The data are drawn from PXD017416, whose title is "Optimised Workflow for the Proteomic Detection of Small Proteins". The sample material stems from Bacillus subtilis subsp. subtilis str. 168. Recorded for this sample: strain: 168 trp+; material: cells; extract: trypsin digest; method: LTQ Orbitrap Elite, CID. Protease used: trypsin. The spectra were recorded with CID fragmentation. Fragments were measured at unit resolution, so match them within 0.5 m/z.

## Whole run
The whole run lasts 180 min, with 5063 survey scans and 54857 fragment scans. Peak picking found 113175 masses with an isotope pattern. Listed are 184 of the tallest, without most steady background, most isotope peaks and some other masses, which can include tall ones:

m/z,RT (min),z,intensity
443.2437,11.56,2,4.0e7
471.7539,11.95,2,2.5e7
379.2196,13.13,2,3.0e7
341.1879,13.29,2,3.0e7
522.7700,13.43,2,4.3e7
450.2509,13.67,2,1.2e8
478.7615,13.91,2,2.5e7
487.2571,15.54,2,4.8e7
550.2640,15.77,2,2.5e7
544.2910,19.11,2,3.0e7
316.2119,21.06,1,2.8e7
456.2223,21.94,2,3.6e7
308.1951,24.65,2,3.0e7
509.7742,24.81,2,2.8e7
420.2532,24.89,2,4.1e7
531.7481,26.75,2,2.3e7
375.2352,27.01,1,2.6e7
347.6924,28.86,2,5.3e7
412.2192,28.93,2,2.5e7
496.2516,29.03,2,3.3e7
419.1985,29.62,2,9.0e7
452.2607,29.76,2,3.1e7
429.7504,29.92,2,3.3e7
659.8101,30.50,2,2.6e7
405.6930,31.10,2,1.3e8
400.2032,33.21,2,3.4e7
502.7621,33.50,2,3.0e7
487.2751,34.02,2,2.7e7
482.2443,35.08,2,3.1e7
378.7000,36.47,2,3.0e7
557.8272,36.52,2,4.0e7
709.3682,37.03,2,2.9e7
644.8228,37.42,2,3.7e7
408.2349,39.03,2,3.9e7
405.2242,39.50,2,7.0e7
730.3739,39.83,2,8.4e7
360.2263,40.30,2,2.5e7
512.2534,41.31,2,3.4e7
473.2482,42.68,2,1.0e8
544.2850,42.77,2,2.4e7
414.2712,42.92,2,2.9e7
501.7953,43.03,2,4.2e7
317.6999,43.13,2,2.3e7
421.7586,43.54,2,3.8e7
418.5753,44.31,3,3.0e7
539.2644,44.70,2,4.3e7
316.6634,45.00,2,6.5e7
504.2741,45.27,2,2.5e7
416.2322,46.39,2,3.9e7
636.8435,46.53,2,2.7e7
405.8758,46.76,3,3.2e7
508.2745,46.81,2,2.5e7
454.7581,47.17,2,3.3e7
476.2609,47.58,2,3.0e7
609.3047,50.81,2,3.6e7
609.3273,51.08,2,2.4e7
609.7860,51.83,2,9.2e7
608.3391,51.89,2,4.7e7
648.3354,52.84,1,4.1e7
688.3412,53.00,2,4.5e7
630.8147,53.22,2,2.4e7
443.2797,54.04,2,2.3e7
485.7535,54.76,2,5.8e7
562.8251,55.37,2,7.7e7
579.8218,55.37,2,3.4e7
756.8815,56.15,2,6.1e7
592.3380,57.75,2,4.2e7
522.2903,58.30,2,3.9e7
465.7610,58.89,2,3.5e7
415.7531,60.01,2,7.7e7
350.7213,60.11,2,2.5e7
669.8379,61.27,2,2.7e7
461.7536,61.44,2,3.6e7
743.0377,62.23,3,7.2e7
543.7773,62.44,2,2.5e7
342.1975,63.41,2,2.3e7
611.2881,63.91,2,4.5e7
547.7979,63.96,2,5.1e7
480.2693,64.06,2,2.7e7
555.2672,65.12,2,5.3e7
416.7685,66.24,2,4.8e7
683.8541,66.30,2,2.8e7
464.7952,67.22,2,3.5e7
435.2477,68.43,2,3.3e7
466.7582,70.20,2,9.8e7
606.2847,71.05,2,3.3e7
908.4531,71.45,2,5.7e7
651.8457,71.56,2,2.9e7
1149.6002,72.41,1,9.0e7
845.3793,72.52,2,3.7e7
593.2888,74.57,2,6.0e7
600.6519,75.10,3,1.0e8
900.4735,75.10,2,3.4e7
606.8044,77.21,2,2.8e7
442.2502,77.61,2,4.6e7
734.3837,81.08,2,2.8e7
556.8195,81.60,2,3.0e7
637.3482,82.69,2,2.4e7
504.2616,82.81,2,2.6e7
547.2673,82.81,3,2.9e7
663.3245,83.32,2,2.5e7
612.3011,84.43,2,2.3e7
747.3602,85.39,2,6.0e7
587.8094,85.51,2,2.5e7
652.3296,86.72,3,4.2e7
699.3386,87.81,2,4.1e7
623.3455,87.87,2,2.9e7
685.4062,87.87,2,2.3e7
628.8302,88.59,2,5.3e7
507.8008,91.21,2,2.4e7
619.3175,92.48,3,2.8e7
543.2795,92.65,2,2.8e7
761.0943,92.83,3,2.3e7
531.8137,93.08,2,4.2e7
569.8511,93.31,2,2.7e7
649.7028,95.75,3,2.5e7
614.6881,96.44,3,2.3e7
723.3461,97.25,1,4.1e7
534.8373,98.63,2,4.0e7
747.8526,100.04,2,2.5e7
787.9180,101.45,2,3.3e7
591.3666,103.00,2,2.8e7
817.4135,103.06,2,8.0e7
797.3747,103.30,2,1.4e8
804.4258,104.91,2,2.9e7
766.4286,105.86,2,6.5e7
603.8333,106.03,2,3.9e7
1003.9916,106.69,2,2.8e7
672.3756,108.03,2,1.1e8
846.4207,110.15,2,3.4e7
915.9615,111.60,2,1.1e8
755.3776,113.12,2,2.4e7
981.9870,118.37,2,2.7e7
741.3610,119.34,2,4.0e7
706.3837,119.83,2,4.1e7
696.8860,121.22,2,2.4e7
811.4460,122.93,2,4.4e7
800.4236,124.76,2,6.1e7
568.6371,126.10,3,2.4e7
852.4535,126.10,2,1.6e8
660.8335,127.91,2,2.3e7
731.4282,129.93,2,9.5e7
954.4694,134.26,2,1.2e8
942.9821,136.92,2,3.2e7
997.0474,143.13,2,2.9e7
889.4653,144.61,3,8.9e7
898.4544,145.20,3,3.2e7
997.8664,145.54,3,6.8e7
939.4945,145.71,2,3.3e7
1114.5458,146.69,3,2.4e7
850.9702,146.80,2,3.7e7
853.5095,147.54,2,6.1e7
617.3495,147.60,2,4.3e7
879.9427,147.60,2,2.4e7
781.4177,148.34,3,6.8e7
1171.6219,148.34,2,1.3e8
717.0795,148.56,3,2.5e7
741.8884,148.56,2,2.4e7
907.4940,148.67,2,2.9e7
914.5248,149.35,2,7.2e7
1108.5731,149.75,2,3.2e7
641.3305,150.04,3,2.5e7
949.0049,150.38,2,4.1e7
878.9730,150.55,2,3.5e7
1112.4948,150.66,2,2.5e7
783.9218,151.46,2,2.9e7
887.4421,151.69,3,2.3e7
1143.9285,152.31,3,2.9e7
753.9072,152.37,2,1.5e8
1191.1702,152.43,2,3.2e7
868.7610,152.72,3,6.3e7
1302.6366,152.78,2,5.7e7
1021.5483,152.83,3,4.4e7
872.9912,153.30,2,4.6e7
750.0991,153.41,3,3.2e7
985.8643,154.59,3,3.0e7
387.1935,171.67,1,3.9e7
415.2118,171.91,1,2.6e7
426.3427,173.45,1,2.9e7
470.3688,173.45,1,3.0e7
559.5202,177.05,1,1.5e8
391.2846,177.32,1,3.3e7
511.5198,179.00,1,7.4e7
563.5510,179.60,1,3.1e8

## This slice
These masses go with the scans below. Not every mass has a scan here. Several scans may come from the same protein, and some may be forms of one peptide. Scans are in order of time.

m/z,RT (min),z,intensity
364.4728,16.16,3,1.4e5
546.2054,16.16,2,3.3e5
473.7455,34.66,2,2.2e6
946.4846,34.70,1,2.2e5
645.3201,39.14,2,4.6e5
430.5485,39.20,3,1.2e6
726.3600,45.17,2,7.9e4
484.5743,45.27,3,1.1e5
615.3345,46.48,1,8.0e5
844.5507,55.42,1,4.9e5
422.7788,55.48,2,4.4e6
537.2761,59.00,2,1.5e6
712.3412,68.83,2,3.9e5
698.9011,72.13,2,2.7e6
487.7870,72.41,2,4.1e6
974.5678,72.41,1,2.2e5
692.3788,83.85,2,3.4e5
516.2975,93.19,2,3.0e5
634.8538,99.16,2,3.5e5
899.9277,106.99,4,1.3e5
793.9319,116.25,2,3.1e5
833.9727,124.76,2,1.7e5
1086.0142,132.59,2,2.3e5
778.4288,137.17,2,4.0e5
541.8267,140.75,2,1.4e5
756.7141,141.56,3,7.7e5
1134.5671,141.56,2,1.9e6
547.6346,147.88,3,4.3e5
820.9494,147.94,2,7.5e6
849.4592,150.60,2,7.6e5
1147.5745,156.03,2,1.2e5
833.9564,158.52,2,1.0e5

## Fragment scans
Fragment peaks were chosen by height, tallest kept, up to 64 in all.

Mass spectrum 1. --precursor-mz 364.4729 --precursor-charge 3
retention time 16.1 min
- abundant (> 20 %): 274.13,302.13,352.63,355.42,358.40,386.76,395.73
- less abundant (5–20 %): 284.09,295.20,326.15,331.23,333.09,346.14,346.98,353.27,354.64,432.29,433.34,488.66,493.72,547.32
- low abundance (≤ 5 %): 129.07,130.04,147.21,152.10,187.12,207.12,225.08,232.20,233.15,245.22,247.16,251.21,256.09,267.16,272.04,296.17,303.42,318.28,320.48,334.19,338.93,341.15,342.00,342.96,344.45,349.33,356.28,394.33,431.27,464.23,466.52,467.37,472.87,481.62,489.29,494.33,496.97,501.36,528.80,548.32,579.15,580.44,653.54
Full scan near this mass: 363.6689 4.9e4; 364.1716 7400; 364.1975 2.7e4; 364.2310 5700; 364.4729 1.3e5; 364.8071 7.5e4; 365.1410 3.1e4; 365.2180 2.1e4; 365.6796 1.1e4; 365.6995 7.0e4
What each peak is:
y4	501.36
y5 2+	331.23
y6 2+	395.73
y7 2+	488.66
y7 3+	326.15
b2	302.13
b3	431.27
y6-H2O 2+	386.76
b2-H2O	284.09
a2	274.13
Shortlist:
  DWEC[Carbamidomethyl]HC[Carbamidomethyl]GK (99%)

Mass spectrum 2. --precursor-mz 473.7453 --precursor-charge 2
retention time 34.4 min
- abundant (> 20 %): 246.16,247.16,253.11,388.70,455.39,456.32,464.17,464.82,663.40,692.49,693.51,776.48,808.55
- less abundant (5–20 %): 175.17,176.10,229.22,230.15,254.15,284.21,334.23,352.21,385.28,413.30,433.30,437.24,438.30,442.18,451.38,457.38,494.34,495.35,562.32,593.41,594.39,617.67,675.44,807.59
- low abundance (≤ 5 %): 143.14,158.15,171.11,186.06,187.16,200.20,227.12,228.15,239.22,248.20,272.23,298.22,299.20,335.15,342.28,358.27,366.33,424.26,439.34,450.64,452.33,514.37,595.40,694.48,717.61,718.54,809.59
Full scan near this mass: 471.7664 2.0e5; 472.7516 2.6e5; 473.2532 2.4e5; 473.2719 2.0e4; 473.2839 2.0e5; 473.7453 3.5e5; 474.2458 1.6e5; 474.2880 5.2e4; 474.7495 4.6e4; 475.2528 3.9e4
What each peak is:
y1	175.17
y3	433.30
y4	562.32
y5	663.40
y6	776.48
y6 2+	388.70
b2	171.11
b3	284.21
b4	385.28
b5	514.37
y1-NH3	158.15
a2	143.14
precursor-H2O 2+	464.82
Shortlist:
  GLITEEER (99%)

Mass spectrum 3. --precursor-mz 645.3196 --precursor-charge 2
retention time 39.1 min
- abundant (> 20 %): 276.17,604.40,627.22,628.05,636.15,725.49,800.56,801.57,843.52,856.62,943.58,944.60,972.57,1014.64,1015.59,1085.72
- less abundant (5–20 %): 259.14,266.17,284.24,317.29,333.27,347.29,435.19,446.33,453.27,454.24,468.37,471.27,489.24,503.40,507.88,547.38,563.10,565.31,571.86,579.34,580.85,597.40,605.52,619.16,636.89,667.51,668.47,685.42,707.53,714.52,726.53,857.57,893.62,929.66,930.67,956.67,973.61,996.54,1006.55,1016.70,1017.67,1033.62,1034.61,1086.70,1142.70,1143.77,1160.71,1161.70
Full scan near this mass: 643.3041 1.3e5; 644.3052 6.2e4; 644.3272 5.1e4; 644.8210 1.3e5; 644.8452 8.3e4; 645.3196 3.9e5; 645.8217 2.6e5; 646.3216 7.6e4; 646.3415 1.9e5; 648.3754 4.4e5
What each peak is:
y2	284.24
y4	468.37
y5	597.40
y6	668.47
y7	725.49
y8	856.62
y9	943.58
y10	1014.64
y10 2+	507.88
y11	1142.70
y11 2+	571.86
b2	276.17
b3	347.29
b5	565.31
b9	893.62
b10	1006.55
b11	1143.77
y2-H2O	266.17
y5-H2O	579.34
y7-H2O	707.53
b2-NH3	259.14
b5-H2O	547.38
b6-H2O	604.40
precursor-H2O 2+	636.15
b6-H2O iso1	605.52
y7 iso1	726.53
y8 iso1	857.57
y9 iso1	944.60
y10 iso1	1015.59
Shortlist:
  FQASMGAEAIHK (99%)

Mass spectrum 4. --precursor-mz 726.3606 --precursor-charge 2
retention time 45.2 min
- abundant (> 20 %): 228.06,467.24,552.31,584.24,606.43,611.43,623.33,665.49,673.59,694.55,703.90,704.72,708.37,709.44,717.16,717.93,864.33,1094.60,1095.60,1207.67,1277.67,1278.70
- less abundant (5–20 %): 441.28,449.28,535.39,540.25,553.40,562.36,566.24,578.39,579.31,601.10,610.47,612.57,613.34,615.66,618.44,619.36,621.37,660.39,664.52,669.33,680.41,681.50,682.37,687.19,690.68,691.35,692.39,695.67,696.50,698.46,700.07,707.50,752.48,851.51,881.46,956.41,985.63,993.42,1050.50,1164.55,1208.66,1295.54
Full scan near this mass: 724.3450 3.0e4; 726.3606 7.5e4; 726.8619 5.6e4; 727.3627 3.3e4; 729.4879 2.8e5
What each peak is:
y3	467.24
y4	623.33
y5	752.48
y6	881.46
y6 2+	441.28
y10 2+	669.33
b2	228.06
b8	985.63
b10	1277.67
y3-H2O	449.28
y7-NH3	993.42
b6-H2O	682.37
precursor-H2O 2+	717.16
b10 iso1	1278.70
Shortlist:
  [Carbamidomethyl]-GLITEEERYER (85%)

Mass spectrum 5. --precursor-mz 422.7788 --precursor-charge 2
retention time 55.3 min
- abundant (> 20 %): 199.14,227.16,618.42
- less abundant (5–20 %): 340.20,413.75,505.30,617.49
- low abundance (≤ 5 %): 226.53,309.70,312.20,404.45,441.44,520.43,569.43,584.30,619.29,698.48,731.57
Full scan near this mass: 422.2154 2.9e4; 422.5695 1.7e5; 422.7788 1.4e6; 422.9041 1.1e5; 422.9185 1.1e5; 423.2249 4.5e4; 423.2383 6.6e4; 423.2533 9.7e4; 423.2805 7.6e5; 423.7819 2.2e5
What each peak is:
y4	404.45
y5	505.30
y6	618.42
y7	731.57
b2	227.16
b3	340.20
b7	698.48
a2	199.14
precursor-H2O 2+	413.75
y6 iso1	619.29
Shortlist:
  LLITTVGK (99%)

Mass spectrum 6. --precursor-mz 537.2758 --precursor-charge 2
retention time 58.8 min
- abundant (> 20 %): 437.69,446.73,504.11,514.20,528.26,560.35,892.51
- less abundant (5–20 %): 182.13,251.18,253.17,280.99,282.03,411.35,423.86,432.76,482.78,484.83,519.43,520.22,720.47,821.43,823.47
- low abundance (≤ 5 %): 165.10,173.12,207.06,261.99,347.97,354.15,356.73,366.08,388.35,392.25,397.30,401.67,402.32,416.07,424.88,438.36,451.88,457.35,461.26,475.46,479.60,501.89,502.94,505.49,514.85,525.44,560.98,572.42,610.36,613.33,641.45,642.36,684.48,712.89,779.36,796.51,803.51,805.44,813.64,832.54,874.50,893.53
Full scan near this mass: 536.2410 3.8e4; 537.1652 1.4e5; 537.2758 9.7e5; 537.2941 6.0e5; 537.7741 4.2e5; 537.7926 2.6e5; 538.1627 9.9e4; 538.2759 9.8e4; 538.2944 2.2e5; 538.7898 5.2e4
What each peak is:
y1	182.13
y2	253.17
y3	354.15
y4	514.20
y5	613.33
y7	823.47
b2	251.18
b4	461.26
b5	560.35
b6	720.47
b7	821.43
b8	892.51
b8 2+	446.73
y1-NH3	165.10
y7-H2O	805.44
b7-H2O	803.51
b8-H2O	874.50
precursor-H2O 2+	528.26
b8 iso1	893.53
Shortlist:
  LHPLVC[Carbamidomethyl]TAY (99%)

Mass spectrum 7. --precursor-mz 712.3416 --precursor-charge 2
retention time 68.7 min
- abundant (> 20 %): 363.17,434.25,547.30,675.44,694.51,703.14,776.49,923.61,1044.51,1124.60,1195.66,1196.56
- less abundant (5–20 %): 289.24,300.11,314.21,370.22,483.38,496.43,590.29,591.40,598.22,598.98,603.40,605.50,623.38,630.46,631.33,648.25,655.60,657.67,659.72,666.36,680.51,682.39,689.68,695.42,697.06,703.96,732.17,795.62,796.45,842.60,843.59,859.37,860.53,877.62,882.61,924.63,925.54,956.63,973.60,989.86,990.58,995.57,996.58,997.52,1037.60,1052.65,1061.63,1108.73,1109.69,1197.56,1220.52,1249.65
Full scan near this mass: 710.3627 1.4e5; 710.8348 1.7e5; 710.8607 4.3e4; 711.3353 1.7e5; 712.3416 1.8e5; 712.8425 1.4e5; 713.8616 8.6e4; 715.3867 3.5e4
What each peak is:
y3	363.17
y4	434.25
y5	547.30
y6	675.44
y7	776.49
y8	923.61
y9	1037.60
y10	1124.60
y11	1195.66
y12 2+	655.60
b3	300.11
b6	648.25
b8	877.62
b9	990.58
b10	1061.63
b12	1249.65
y2-NH3	289.24
b4-NH3	370.22
b5-H2O	483.38
b6-H2O	630.46
b6-NH3	631.33
b8-H2O	859.37
b8-NH3	860.53
b9-NH3	973.60
b10-NH3	1044.51
precursor-H2O 2+	703.14
y8 iso1	924.63
Shortlist:
  [Carbamidomethyl]-GNASNFTQLAGMR (70%)

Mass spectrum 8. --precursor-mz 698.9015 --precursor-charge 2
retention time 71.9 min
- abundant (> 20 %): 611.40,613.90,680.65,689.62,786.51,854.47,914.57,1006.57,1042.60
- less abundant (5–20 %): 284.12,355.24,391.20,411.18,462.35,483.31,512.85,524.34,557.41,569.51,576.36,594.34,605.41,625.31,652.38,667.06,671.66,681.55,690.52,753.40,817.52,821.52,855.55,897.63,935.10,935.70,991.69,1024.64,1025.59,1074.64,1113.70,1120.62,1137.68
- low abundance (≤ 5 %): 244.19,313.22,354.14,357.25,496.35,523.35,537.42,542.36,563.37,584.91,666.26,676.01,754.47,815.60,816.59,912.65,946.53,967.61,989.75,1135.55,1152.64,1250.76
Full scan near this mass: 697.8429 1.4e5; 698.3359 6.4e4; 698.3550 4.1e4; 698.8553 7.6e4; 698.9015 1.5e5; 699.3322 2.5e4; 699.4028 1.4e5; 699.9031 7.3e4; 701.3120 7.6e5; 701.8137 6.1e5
What each peak is:
y3	391.20
y4	462.35
y5	576.36
y7	786.51
y8	914.57
y9	1042.60
y10	1113.70
y10 2+	557.41
y11 2+	613.90
b3	284.12
b4	355.24
b5	483.31
b6	611.40
b8	821.52
b9	935.70
b10	1006.57
b12	1250.76
y8-NH3	897.63
y9-H2O	1024.64
b6-NH3	594.34
Shortlist:
  AVIAQQPINAPFK (99%)

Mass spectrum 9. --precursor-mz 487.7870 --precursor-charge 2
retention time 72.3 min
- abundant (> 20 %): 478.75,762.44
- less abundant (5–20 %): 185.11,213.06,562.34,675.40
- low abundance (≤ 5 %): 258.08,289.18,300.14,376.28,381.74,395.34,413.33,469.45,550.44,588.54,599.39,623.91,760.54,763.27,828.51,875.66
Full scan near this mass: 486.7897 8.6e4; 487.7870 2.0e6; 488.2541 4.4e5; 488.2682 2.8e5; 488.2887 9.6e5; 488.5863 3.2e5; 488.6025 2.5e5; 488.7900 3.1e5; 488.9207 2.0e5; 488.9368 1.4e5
What each peak is:
y3	289.18
y4	376.28
y5	562.34
y6	675.40
y7	762.44
b2	213.06
b3	300.14
b4	413.33
b5	599.39
b8	828.51
b4-H2O	395.34
a2	185.11
precursor-H2O 2+	478.75
y7 iso1	763.27
Shortlist:
  VISIWSAAK (99%)

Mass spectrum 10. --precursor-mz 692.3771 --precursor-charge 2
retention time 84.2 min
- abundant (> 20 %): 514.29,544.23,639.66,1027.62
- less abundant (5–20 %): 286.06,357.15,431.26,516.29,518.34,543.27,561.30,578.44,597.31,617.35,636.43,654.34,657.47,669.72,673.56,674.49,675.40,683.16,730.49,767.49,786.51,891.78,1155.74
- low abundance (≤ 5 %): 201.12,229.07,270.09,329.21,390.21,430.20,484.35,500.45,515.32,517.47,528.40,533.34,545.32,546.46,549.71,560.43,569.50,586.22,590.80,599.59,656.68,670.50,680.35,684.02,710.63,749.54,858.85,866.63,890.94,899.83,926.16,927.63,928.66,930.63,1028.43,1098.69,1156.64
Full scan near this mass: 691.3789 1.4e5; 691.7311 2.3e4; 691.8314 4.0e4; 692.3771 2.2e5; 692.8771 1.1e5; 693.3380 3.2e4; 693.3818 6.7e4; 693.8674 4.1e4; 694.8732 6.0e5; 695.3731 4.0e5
What each peak is:
y3	390.21
y4	518.34
y5	617.35
y6	730.49
y8	930.63
y9	1027.62
y9 2+	514.29
y10	1098.69
y11	1155.74
y11 2+	578.44
b2	229.07
b3	286.06
b4	357.15
b7	654.34
b8	767.49
b9	866.63
b7-H2O	636.43
b8-H2O	749.54
a2	201.12
a4	329.21
precursor-H2O 2+	683.16
y9 iso1	1028.43
y11 iso1	1156.64
Shortlist:
  DLGAPSIIVQNEK (99%)

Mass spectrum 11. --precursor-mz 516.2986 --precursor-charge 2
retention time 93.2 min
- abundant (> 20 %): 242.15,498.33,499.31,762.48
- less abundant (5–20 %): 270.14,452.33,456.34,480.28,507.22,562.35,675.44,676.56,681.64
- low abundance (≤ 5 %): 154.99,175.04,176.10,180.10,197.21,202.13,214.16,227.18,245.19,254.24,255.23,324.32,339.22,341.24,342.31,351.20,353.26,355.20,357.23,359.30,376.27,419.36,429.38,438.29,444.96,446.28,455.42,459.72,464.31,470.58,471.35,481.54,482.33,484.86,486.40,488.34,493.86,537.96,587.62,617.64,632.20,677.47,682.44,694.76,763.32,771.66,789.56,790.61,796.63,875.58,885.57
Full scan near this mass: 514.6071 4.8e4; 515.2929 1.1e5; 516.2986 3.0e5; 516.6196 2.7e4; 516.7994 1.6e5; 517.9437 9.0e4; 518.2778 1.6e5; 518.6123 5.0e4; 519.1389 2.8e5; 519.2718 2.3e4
Against scan 9, the neutral mass is about 57.02 Da heavier. The peaks in common include that scan's y4, y5, y6 and y7. Moved by the same mass: that scan's b2 to 270.14, b3 to 357.23.
What each peak is:
y4	376.27
y5	562.35
y6	675.44
y7	762.48
y8	875.58
y8 2+	438.29
b2	270.14
b3	357.23
y4-NH3	359.30
b3-H2O	339.22
b4-H2O	452.33
a2	242.15
precursor-H2O 2+	507.22
y7 iso1	763.32
Shortlist:
  [Carbamidomethyl]-VISIWSAAK (85%)

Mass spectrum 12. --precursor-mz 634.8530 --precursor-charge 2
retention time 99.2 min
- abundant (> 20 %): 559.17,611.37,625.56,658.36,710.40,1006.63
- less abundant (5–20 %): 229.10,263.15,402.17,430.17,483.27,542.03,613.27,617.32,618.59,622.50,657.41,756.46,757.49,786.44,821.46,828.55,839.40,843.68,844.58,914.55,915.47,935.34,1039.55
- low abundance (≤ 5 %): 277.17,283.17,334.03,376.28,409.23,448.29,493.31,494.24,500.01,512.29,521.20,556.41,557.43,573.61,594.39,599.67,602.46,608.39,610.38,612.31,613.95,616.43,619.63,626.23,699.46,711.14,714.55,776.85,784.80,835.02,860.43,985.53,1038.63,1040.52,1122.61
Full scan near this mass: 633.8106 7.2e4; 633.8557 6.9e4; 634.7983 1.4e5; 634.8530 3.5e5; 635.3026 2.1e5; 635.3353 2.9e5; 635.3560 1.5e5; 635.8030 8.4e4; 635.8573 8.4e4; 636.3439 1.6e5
Relative to scan 8, the neutral mass is about 128.10 Da lighter. Recurring here: scan 8's b5, b6, b8 and b10. Moved by the same mass: that scan's y3 to 263.15 (y2 here), y5 to 448.29 (y4 here), y7 to 658.36 (y6 here), y8 to 786.44 (y7 here), y9 to 914.55 (y8 here).
What each peak is:
y2	263.15
y4	448.29
y6	658.36
y7	786.44
y8	914.55
y9	985.53
b5	483.27
b6	611.37
b8	821.46
b10	1006.63
y4-H2O	430.17
b6-NH3	594.39
b6 iso1	612.31
Shortlist:
  AVIAQQPINAPF (99%)

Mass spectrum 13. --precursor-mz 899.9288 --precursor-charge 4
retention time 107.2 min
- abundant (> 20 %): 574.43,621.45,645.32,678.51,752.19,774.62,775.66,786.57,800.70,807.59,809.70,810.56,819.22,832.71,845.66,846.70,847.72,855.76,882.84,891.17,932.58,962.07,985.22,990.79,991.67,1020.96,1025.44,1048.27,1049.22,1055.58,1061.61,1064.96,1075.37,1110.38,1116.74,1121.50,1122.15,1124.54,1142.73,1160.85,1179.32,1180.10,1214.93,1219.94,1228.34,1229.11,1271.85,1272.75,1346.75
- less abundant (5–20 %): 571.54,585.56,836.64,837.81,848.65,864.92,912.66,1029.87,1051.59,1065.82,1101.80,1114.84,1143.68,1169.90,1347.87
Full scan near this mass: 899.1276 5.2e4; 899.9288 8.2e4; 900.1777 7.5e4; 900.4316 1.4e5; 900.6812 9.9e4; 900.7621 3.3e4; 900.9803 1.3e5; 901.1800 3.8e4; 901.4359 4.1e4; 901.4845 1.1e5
What each peak is:
y5	574.43
y6	645.32
y7	774.62
y9	932.58
y11	1142.73
y18 2+	962.07
y19 2+	990.79
y20 2+	1048.27
y21 2+	1121.50
y22 2+	1179.32
y23 2+	1214.93
y24 2+	1271.85
b9	1055.58
b10 2+	585.56
b12 2+	678.51
b13 2+	752.19
b14 2+	809.70
b20 2+	1110.38
b22 2+	1228.34
b27 3+	985.22
b19-H2O 2+ or b29 3+	1051.59
y7 iso1	775.66
y11 iso1	1143.68
Shortlist:
  LHPLVC[Carbamidomethyl]TAYNADFDGDQMAVHVPLSAEAQAEAR (99%)

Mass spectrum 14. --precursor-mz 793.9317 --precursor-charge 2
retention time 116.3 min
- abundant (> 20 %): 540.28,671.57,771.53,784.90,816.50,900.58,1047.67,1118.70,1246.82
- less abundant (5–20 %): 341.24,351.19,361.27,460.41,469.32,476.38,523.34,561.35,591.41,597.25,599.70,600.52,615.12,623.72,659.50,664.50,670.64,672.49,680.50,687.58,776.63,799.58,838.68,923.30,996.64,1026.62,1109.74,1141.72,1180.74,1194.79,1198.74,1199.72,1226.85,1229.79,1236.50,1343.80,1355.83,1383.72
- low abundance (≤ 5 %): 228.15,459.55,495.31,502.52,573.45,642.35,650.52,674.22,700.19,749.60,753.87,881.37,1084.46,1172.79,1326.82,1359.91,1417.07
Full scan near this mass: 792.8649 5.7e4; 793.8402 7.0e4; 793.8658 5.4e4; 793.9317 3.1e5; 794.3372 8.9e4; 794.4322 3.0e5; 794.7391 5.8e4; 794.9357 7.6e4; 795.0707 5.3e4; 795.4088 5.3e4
What each peak is:
y3	361.27
y4	460.41
y5	573.45
y7	771.53
y8	900.58
y9	1047.67
y10	1118.70
y11	1246.82
y12	1359.91
y12 2+	680.50
b2	228.15
b3	341.24
b4	469.32
b5	540.28
b6	687.58
b7	816.50
b11	1226.85
b12	1355.83
y11-NH3	1229.79
y11-H2O 2+	615.12
y12-H2O 2+	671.57
b5-NH3	523.34
b7-NH3	799.58
b9-H2O	996.64
b10-H2O	1109.74
a6	659.50
a11	1198.74
precursor-H2O 2+	784.90
Shortlist:
  [Carbamidomethyl]-LGIQAFEPTLVEGR (85%)

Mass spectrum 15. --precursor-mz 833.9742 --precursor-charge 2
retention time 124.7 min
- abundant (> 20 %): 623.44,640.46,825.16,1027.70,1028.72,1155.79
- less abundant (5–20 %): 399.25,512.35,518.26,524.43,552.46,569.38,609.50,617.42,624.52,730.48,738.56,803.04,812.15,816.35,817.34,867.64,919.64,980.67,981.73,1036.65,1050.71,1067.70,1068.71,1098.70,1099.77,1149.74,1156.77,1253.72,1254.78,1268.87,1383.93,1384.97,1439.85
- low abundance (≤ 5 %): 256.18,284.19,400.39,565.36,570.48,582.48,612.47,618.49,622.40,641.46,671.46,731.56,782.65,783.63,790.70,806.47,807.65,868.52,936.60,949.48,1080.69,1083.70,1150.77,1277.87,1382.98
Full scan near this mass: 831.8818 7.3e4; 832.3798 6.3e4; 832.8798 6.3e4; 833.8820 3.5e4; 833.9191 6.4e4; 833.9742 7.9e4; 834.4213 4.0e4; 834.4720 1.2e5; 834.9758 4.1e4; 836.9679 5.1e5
Compared with scan 10, this peptide measures about 283.19 Da heavier. Shared peaks include scan 10's y4, y5, y6, y9, y10 and y11. Moved by the same mass: scan 10's b2 to 512.35 (b4 here), b3 to 569.38 (b5 here), b4 to 640.46 (b6 here), b8 to 1050.71 (b10 here), b9 to 1149.74 (b11 here).
What each peak is:
y4	518.26
y5	617.42
y6	730.48
y9	1027.70
y10	1098.70
y11	1155.79
y12	1268.87
y13	1383.93
b2	284.19
b3	399.25
b4	512.35
b5	569.38
b6	640.46
b10	1050.71
b11	1149.74
b12	1277.87
y10-H2O	1080.69
b6-H2O	622.40
b6-NH3	623.44
b8-H2O	806.47
b9-H2O	919.64
a6	612.47
precursor-H2O 2+	825.16
b3 iso1	400.39
b5 iso1	570.48
y5 iso1	618.49
b6-NH3 iso1	624.52
b6 iso1	641.46
y6 iso1	731.56
y9 iso1	1028.72
y10 iso1	1099.77
b11 iso1	1150.77
y11 iso1	1156.77
y13 iso1	1384.97
Shortlist:
  [Carbamidomethyl]-LLDLGAPSIIVQNEK (70%)

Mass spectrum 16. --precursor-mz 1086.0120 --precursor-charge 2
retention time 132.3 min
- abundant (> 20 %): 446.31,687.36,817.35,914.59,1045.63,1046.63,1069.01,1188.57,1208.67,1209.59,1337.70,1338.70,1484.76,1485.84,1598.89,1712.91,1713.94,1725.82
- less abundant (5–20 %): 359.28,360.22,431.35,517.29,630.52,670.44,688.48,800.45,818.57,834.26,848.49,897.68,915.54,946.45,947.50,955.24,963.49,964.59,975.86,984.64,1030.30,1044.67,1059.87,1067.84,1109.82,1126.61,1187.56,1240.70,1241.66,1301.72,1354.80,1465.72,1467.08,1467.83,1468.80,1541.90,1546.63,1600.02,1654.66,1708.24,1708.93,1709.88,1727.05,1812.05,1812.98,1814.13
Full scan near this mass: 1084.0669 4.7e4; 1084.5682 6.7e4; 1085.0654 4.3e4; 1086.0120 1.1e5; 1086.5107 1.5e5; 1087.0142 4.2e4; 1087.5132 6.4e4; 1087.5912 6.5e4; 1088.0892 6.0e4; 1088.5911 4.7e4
What each peak is:
y3	359.28
y4	446.31
y5	517.29
y6	630.52
y8	800.45
y9	914.59
y10	1045.63
y11	1208.67
y12	1337.70
y13	1484.76
y14	1598.89
y15	1712.91
y16	1812.05
b3	360.22
b8	963.49
b9	1126.61
b15	1725.82
b16	1812.98
y17-H2O 2+	955.24
b7-NH3	817.35
b8-NH3	946.45
b15-NH3	1708.93
a4	431.35
y7-NH3 or b6-NH3	670.44
b6 or y7	687.36
y16-H2O 2+ or y9-NH3	897.68
y9 iso1	915.54
b8-NH3 iso1	947.50
b8 iso1	964.59
y10 iso1	1046.63
y11 iso1	1209.59
y12 iso1	1338.70
y13 iso1	1485.84
y14 iso1	1600.02
b15-NH3 iso1	1709.88
y15 iso1	1713.94
b16 iso1	1814.13
Shortlist:
  MLDVNNFEYMNIGLASPDK (99%)

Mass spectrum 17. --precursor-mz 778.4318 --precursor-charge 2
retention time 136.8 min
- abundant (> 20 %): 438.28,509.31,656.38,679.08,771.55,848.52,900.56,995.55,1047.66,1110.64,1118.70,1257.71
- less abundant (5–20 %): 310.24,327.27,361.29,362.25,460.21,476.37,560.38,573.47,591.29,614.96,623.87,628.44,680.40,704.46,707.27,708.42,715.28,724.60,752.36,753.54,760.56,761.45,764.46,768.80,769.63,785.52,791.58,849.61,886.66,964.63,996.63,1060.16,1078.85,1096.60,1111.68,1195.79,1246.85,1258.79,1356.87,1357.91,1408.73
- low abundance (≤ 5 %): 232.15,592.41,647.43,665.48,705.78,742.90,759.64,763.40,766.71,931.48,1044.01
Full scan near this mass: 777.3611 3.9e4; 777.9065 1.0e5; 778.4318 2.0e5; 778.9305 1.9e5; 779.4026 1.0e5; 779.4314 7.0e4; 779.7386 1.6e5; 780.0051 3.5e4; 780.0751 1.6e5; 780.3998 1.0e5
Against scan 14, the neutral mass is about 31.00 Da lighter. Recurring here: scan 14's y4, y5, y7, y8, y9, y10, y11 and y12 2+. Shifted by that mass: that scan's b3 to 310.24, b4 to 438.28, b5 to 509.31, b6 to 656.38, b7 to 785.52.
What each peak is:
y2	232.15
y3	361.29
y4	460.21
y5	573.47
y7	771.55
y8	900.56
y9	1047.66
y10	1118.70
y11	1246.85
y11 2+	623.87
y12 2+	680.40
b3	310.24
b4	438.28
b5	509.31
b6	656.38
b7	785.52
b10	1096.60
b11	1195.79
y7-H2O	753.54
y11-H2O 2+	614.96
a6	628.44
Shortlist:
  [Delta:H(2)C(2)]-LGIQAFEPTLVEGR (90%)

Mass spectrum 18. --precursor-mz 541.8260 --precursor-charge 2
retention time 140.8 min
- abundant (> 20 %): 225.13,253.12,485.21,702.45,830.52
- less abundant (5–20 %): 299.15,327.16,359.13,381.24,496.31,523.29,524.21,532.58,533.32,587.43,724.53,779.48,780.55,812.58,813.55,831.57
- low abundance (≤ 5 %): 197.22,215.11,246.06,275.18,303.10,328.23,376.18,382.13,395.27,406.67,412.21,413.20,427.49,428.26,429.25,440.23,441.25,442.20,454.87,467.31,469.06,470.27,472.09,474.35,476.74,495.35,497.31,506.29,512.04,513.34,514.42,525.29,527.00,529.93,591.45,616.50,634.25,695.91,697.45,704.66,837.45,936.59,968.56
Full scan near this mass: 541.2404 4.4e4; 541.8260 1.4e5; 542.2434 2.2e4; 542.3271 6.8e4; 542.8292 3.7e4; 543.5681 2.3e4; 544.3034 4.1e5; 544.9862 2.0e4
What each peak is:
y4	474.35
y5	587.43
y6	702.45
y7	830.52
b2	253.12
b3	381.24
b4	496.31
b6	724.53
b7	837.45
b8	936.59
y7-H2O	812.58
y7-NH3	813.55
b5-H2O	591.45
a2	225.13
b3 iso1	382.13
b4 iso1	497.31
y7 iso1	831.57
Shortlist:
  [Delta:H(2)C(2)]-LLQDIDLVK (75%)

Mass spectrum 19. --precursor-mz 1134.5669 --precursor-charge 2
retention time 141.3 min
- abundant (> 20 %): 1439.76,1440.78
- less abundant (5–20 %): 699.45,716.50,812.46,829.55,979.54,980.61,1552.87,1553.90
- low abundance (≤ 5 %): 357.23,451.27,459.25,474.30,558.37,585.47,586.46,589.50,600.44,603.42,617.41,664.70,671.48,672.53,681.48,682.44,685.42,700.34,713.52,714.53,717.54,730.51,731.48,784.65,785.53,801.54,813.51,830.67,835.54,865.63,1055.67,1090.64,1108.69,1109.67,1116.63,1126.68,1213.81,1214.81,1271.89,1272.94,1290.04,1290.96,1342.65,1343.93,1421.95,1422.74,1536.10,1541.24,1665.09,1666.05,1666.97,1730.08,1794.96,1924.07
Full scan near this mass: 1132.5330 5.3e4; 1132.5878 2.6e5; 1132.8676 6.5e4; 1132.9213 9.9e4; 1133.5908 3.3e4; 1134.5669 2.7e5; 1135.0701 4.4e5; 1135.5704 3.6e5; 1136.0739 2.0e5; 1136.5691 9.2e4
What each peak is:
y8	979.54
y9	1126.68
y10	1213.81
y12	1439.76
y13	1552.87
y14	1666.05
b6	716.50
b7	829.55
b9	1055.67
b16	1924.07
b6-NH3	699.45
b7-NH3	812.46
b11-NH3	1272.94
b6-NH3 iso1	700.34
b6 iso1	717.54
b7-NH3 iso1	813.51
b7 iso1	830.67
y8 iso1	980.61
y10 iso1	1214.81
y12 iso1	1440.78
y13 iso1	1553.90
y14 iso1	1666.97
Shortlist:
  LVFNEILPESFPYMNEPTK (99%)

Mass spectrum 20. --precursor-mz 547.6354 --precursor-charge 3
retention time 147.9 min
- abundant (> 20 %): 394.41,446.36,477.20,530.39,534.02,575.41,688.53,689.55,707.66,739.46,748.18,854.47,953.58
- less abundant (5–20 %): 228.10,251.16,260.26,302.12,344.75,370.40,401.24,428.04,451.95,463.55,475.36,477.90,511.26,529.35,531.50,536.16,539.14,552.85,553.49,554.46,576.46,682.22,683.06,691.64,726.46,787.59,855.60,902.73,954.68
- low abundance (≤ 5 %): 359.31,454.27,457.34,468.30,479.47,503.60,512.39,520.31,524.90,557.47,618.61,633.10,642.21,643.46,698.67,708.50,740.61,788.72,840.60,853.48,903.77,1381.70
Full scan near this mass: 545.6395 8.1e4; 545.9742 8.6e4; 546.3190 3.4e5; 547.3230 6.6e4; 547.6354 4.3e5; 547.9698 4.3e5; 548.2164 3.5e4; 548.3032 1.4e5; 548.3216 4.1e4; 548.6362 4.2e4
What each peak is:
y2	260.26
y3	359.31
y4	446.36
y5	575.41
y6	688.53
y6 2+	344.75
y7	787.59
y7 2+	394.41
y8	902.73
y8 2+	451.95
y12 2+	707.66
b4	454.27
b5	553.49
b6	739.46
b6 2+	370.40
b7	854.47
b7 2+	428.04
b8	953.58
b8 2+	477.20
b9 2+	534.02
b12	1381.70
b12 2+	691.64
b13 2+	748.18
y5-H2O	557.47
b8-H2O 2+	468.30
b9-H2O 2+	524.90
b5 iso1	554.46
y5 iso1	576.46
y6 iso1	689.55
b6 iso1	740.61
y7 iso1	788.72
b7 iso1	855.60
y8 iso1	903.77
b8 iso1	954.68
Shortlist:
  VQPEVWDVLESVIK (99%)

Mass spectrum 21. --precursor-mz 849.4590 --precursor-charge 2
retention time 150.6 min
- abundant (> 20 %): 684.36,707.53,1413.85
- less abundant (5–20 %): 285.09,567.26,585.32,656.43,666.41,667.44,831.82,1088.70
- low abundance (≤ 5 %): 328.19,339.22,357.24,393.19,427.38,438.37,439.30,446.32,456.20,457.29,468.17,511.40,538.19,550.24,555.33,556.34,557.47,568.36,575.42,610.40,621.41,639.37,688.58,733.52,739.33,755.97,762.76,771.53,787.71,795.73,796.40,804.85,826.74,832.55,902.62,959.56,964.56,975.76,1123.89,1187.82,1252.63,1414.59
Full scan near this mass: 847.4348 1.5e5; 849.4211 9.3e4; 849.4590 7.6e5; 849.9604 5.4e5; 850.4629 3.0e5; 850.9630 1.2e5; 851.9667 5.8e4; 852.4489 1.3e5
Against scan 20, this peptide measures about 57.02 Da heavier. Shared peaks include scan 20's y5, y6, y8 and y12 2+.
What each peak is:
y5	575.42
y6	688.58
y8	902.62
y9	1088.70
y10	1187.82
y12	1413.85
y12 2+	707.53
b2	285.09
y10-H2O 2+	585.32
Shortlist:
  [Carbamidomethyl]-VQPEVWDVLESVIK (85%)

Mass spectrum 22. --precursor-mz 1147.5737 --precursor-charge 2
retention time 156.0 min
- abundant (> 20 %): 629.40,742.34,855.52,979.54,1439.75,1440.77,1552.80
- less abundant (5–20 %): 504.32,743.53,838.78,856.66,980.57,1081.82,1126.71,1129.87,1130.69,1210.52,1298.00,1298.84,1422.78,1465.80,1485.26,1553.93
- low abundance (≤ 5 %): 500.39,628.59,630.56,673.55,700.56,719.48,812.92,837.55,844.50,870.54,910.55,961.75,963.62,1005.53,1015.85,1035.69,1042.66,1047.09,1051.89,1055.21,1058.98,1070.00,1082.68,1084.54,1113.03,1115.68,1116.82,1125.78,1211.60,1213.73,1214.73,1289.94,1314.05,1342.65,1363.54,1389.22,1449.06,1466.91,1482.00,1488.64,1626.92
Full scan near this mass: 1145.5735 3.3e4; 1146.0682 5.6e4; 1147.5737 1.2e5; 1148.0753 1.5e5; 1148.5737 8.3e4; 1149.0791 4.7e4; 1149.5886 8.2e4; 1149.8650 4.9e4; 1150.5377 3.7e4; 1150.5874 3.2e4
Relative to scan 19, the neutral mass is about 26.01 Da heavier. The peaks in common include scan 19's y8, y9, y10, y12 and y13. Shifted by that mass: scan 19's b6 to 742.34, b7 to 855.52, b9 to 1081.82.
What each peak is:
y6	719.48
y8	979.54
y9	1126.71
y10	1213.73
y11	1342.65
y12	1439.75
y13	1552.80
b4	500.39
b5	629.40
b6	742.34
b7	855.52
b9	1081.82
y12-NH3	1422.78
b7-H2O	837.55
b5 iso1	630.56
b6 iso1	743.53
b7 iso1	856.66
y8 iso1	980.57
y10 iso1	1214.73
y12 iso1	1440.77
y13 iso1	1553.93
Shortlist:
  [Delta:H(2)C(2)]-LVFNEILPESFPYMNEPTK (90%)

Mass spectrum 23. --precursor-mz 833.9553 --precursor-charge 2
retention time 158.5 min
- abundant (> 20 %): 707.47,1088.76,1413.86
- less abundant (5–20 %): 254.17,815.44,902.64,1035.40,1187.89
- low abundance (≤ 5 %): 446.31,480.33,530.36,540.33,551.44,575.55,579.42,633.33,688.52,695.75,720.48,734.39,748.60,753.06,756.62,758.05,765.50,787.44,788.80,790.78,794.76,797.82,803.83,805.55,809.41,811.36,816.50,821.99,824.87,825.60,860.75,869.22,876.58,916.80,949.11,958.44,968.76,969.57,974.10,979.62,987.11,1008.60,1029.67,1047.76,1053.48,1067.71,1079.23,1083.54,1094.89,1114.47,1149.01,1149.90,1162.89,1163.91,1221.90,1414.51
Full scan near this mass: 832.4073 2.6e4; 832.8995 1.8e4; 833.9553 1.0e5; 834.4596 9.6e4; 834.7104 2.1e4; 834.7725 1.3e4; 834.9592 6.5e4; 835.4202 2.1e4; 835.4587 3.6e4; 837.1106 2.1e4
Relative to scan 20, this peptide measures about 26.01 Da heavier. Shared peaks include scan 20's y4, y5, y6, y7, y8 and y12 2+. Shifted by that mass: scan 20's b5 to 579.42, b6 to 765.50, b8 to 979.62.
What each peak is:
y4	446.31
y5	575.55
y6	688.52
y7	787.44
y8	902.64
y9	1088.76
y10	1187.89
y12	1413.86
y12 2+	707.47
b2	254.17
b5	579.42
b6	765.50
b8	979.62
b10	1221.90
b6-NH3	748.60
Shortlist:
  [Delta:H(2)C(2)]-VQPEVWDVLESVIK (85%)

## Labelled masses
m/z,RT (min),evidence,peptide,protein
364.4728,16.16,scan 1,DWEC[Carbamidomethyl]HC[Carbamidomethyl]GK,rpoC
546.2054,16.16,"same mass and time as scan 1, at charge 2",DWEC[Carbamidomethyl]HC[Carbamidomethyl]GK,rpoC
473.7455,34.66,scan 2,GLITEEER,rpoC
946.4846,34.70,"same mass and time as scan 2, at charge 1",GLITEEER,rpoC
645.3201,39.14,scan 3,FQASMGAEAIHK,rpoC
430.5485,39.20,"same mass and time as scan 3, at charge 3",FQASMGAEAIHK,rpoC
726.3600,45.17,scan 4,[Carbamidomethyl]-GLITEEERYER,rpoC
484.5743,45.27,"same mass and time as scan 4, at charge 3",[Carbamidomethyl]-GLITEEERYER,rpoC
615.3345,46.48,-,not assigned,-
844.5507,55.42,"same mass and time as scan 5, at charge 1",LLITTVGK,rpoC
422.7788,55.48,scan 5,LLITTVGK,rpoC
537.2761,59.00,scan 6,LHPLVC[Carbamidomethyl]TAY,rpoC
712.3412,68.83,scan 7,[Carbamidomethyl]-GNASNFTQLAGMR (uncertain),"rpoC, if the peptide is right"
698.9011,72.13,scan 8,AVIAQQPINAPFK,rpoC
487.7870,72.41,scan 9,VISIWSAAK,rpoC
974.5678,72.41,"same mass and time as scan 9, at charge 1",VISIWSAAK,rpoC
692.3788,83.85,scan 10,DLGAPSIIVQNEK,rpoC
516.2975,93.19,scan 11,[Carbamidomethyl]-VISIWSAAK,rpoC
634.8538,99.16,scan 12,AVIAQQPINAPF,rpoC
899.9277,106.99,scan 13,LHPLVC[Carbamidomethyl]TAYNADFDGDQMAVHVPLSAEAQAEAR,rpoC
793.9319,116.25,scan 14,[Carbamidomethyl]-LGIQAFEPTLVEGR,rpoC
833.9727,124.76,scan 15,[Carbamidomethyl]-LLDLGAPSIIVQNEK (uncertain),"rpoC, if the peptide is right"
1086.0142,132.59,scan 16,MLDVNNFEYMNIGLASPDK,rpoC
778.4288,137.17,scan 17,[Delta:H(2)C(2)]-LGIQAFEPTLVEGR,rpoC
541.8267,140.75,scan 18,[Delta:H(2)C(2)]-LLQDIDLVK (uncertain),"rpoC, if the peptide is right"
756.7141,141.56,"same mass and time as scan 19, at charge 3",LVFNEILPESFPYMNEPTK,rpoC
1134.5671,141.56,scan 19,LVFNEILPESFPYMNEPTK,rpoC
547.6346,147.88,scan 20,VQPEVWDVLESVIK,rpoC
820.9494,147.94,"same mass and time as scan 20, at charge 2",VQPEVWDVLESVIK,rpoC
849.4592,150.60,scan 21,[Carbamidomethyl]-VQPEVWDVLESVIK,rpoC
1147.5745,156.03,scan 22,[Delta:H(2)C(2)]-LVFNEILPESFPYMNEPTK,rpoC
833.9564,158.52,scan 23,[Delta:H(2)C(2)]-VQPEVWDVLESVIK,rpoC

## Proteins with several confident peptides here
- Scans 1, 2, 3, 4, 5, 6, 8, 9, 10, 11, 12, 13, 14, 16, 17, 19, 20, 21, 22 and 23: 15 peptides of DNA-directed RNA polymerase subunit beta' (rpoC, P37871). These scans cover residues 1-19, 57-64, 166-177, 273-285, 393-406, 421-434, 438-470, 557-583, 604-616 and 690-709 of its 1199 residues. Scans 7, 15 and 18 may belong here too.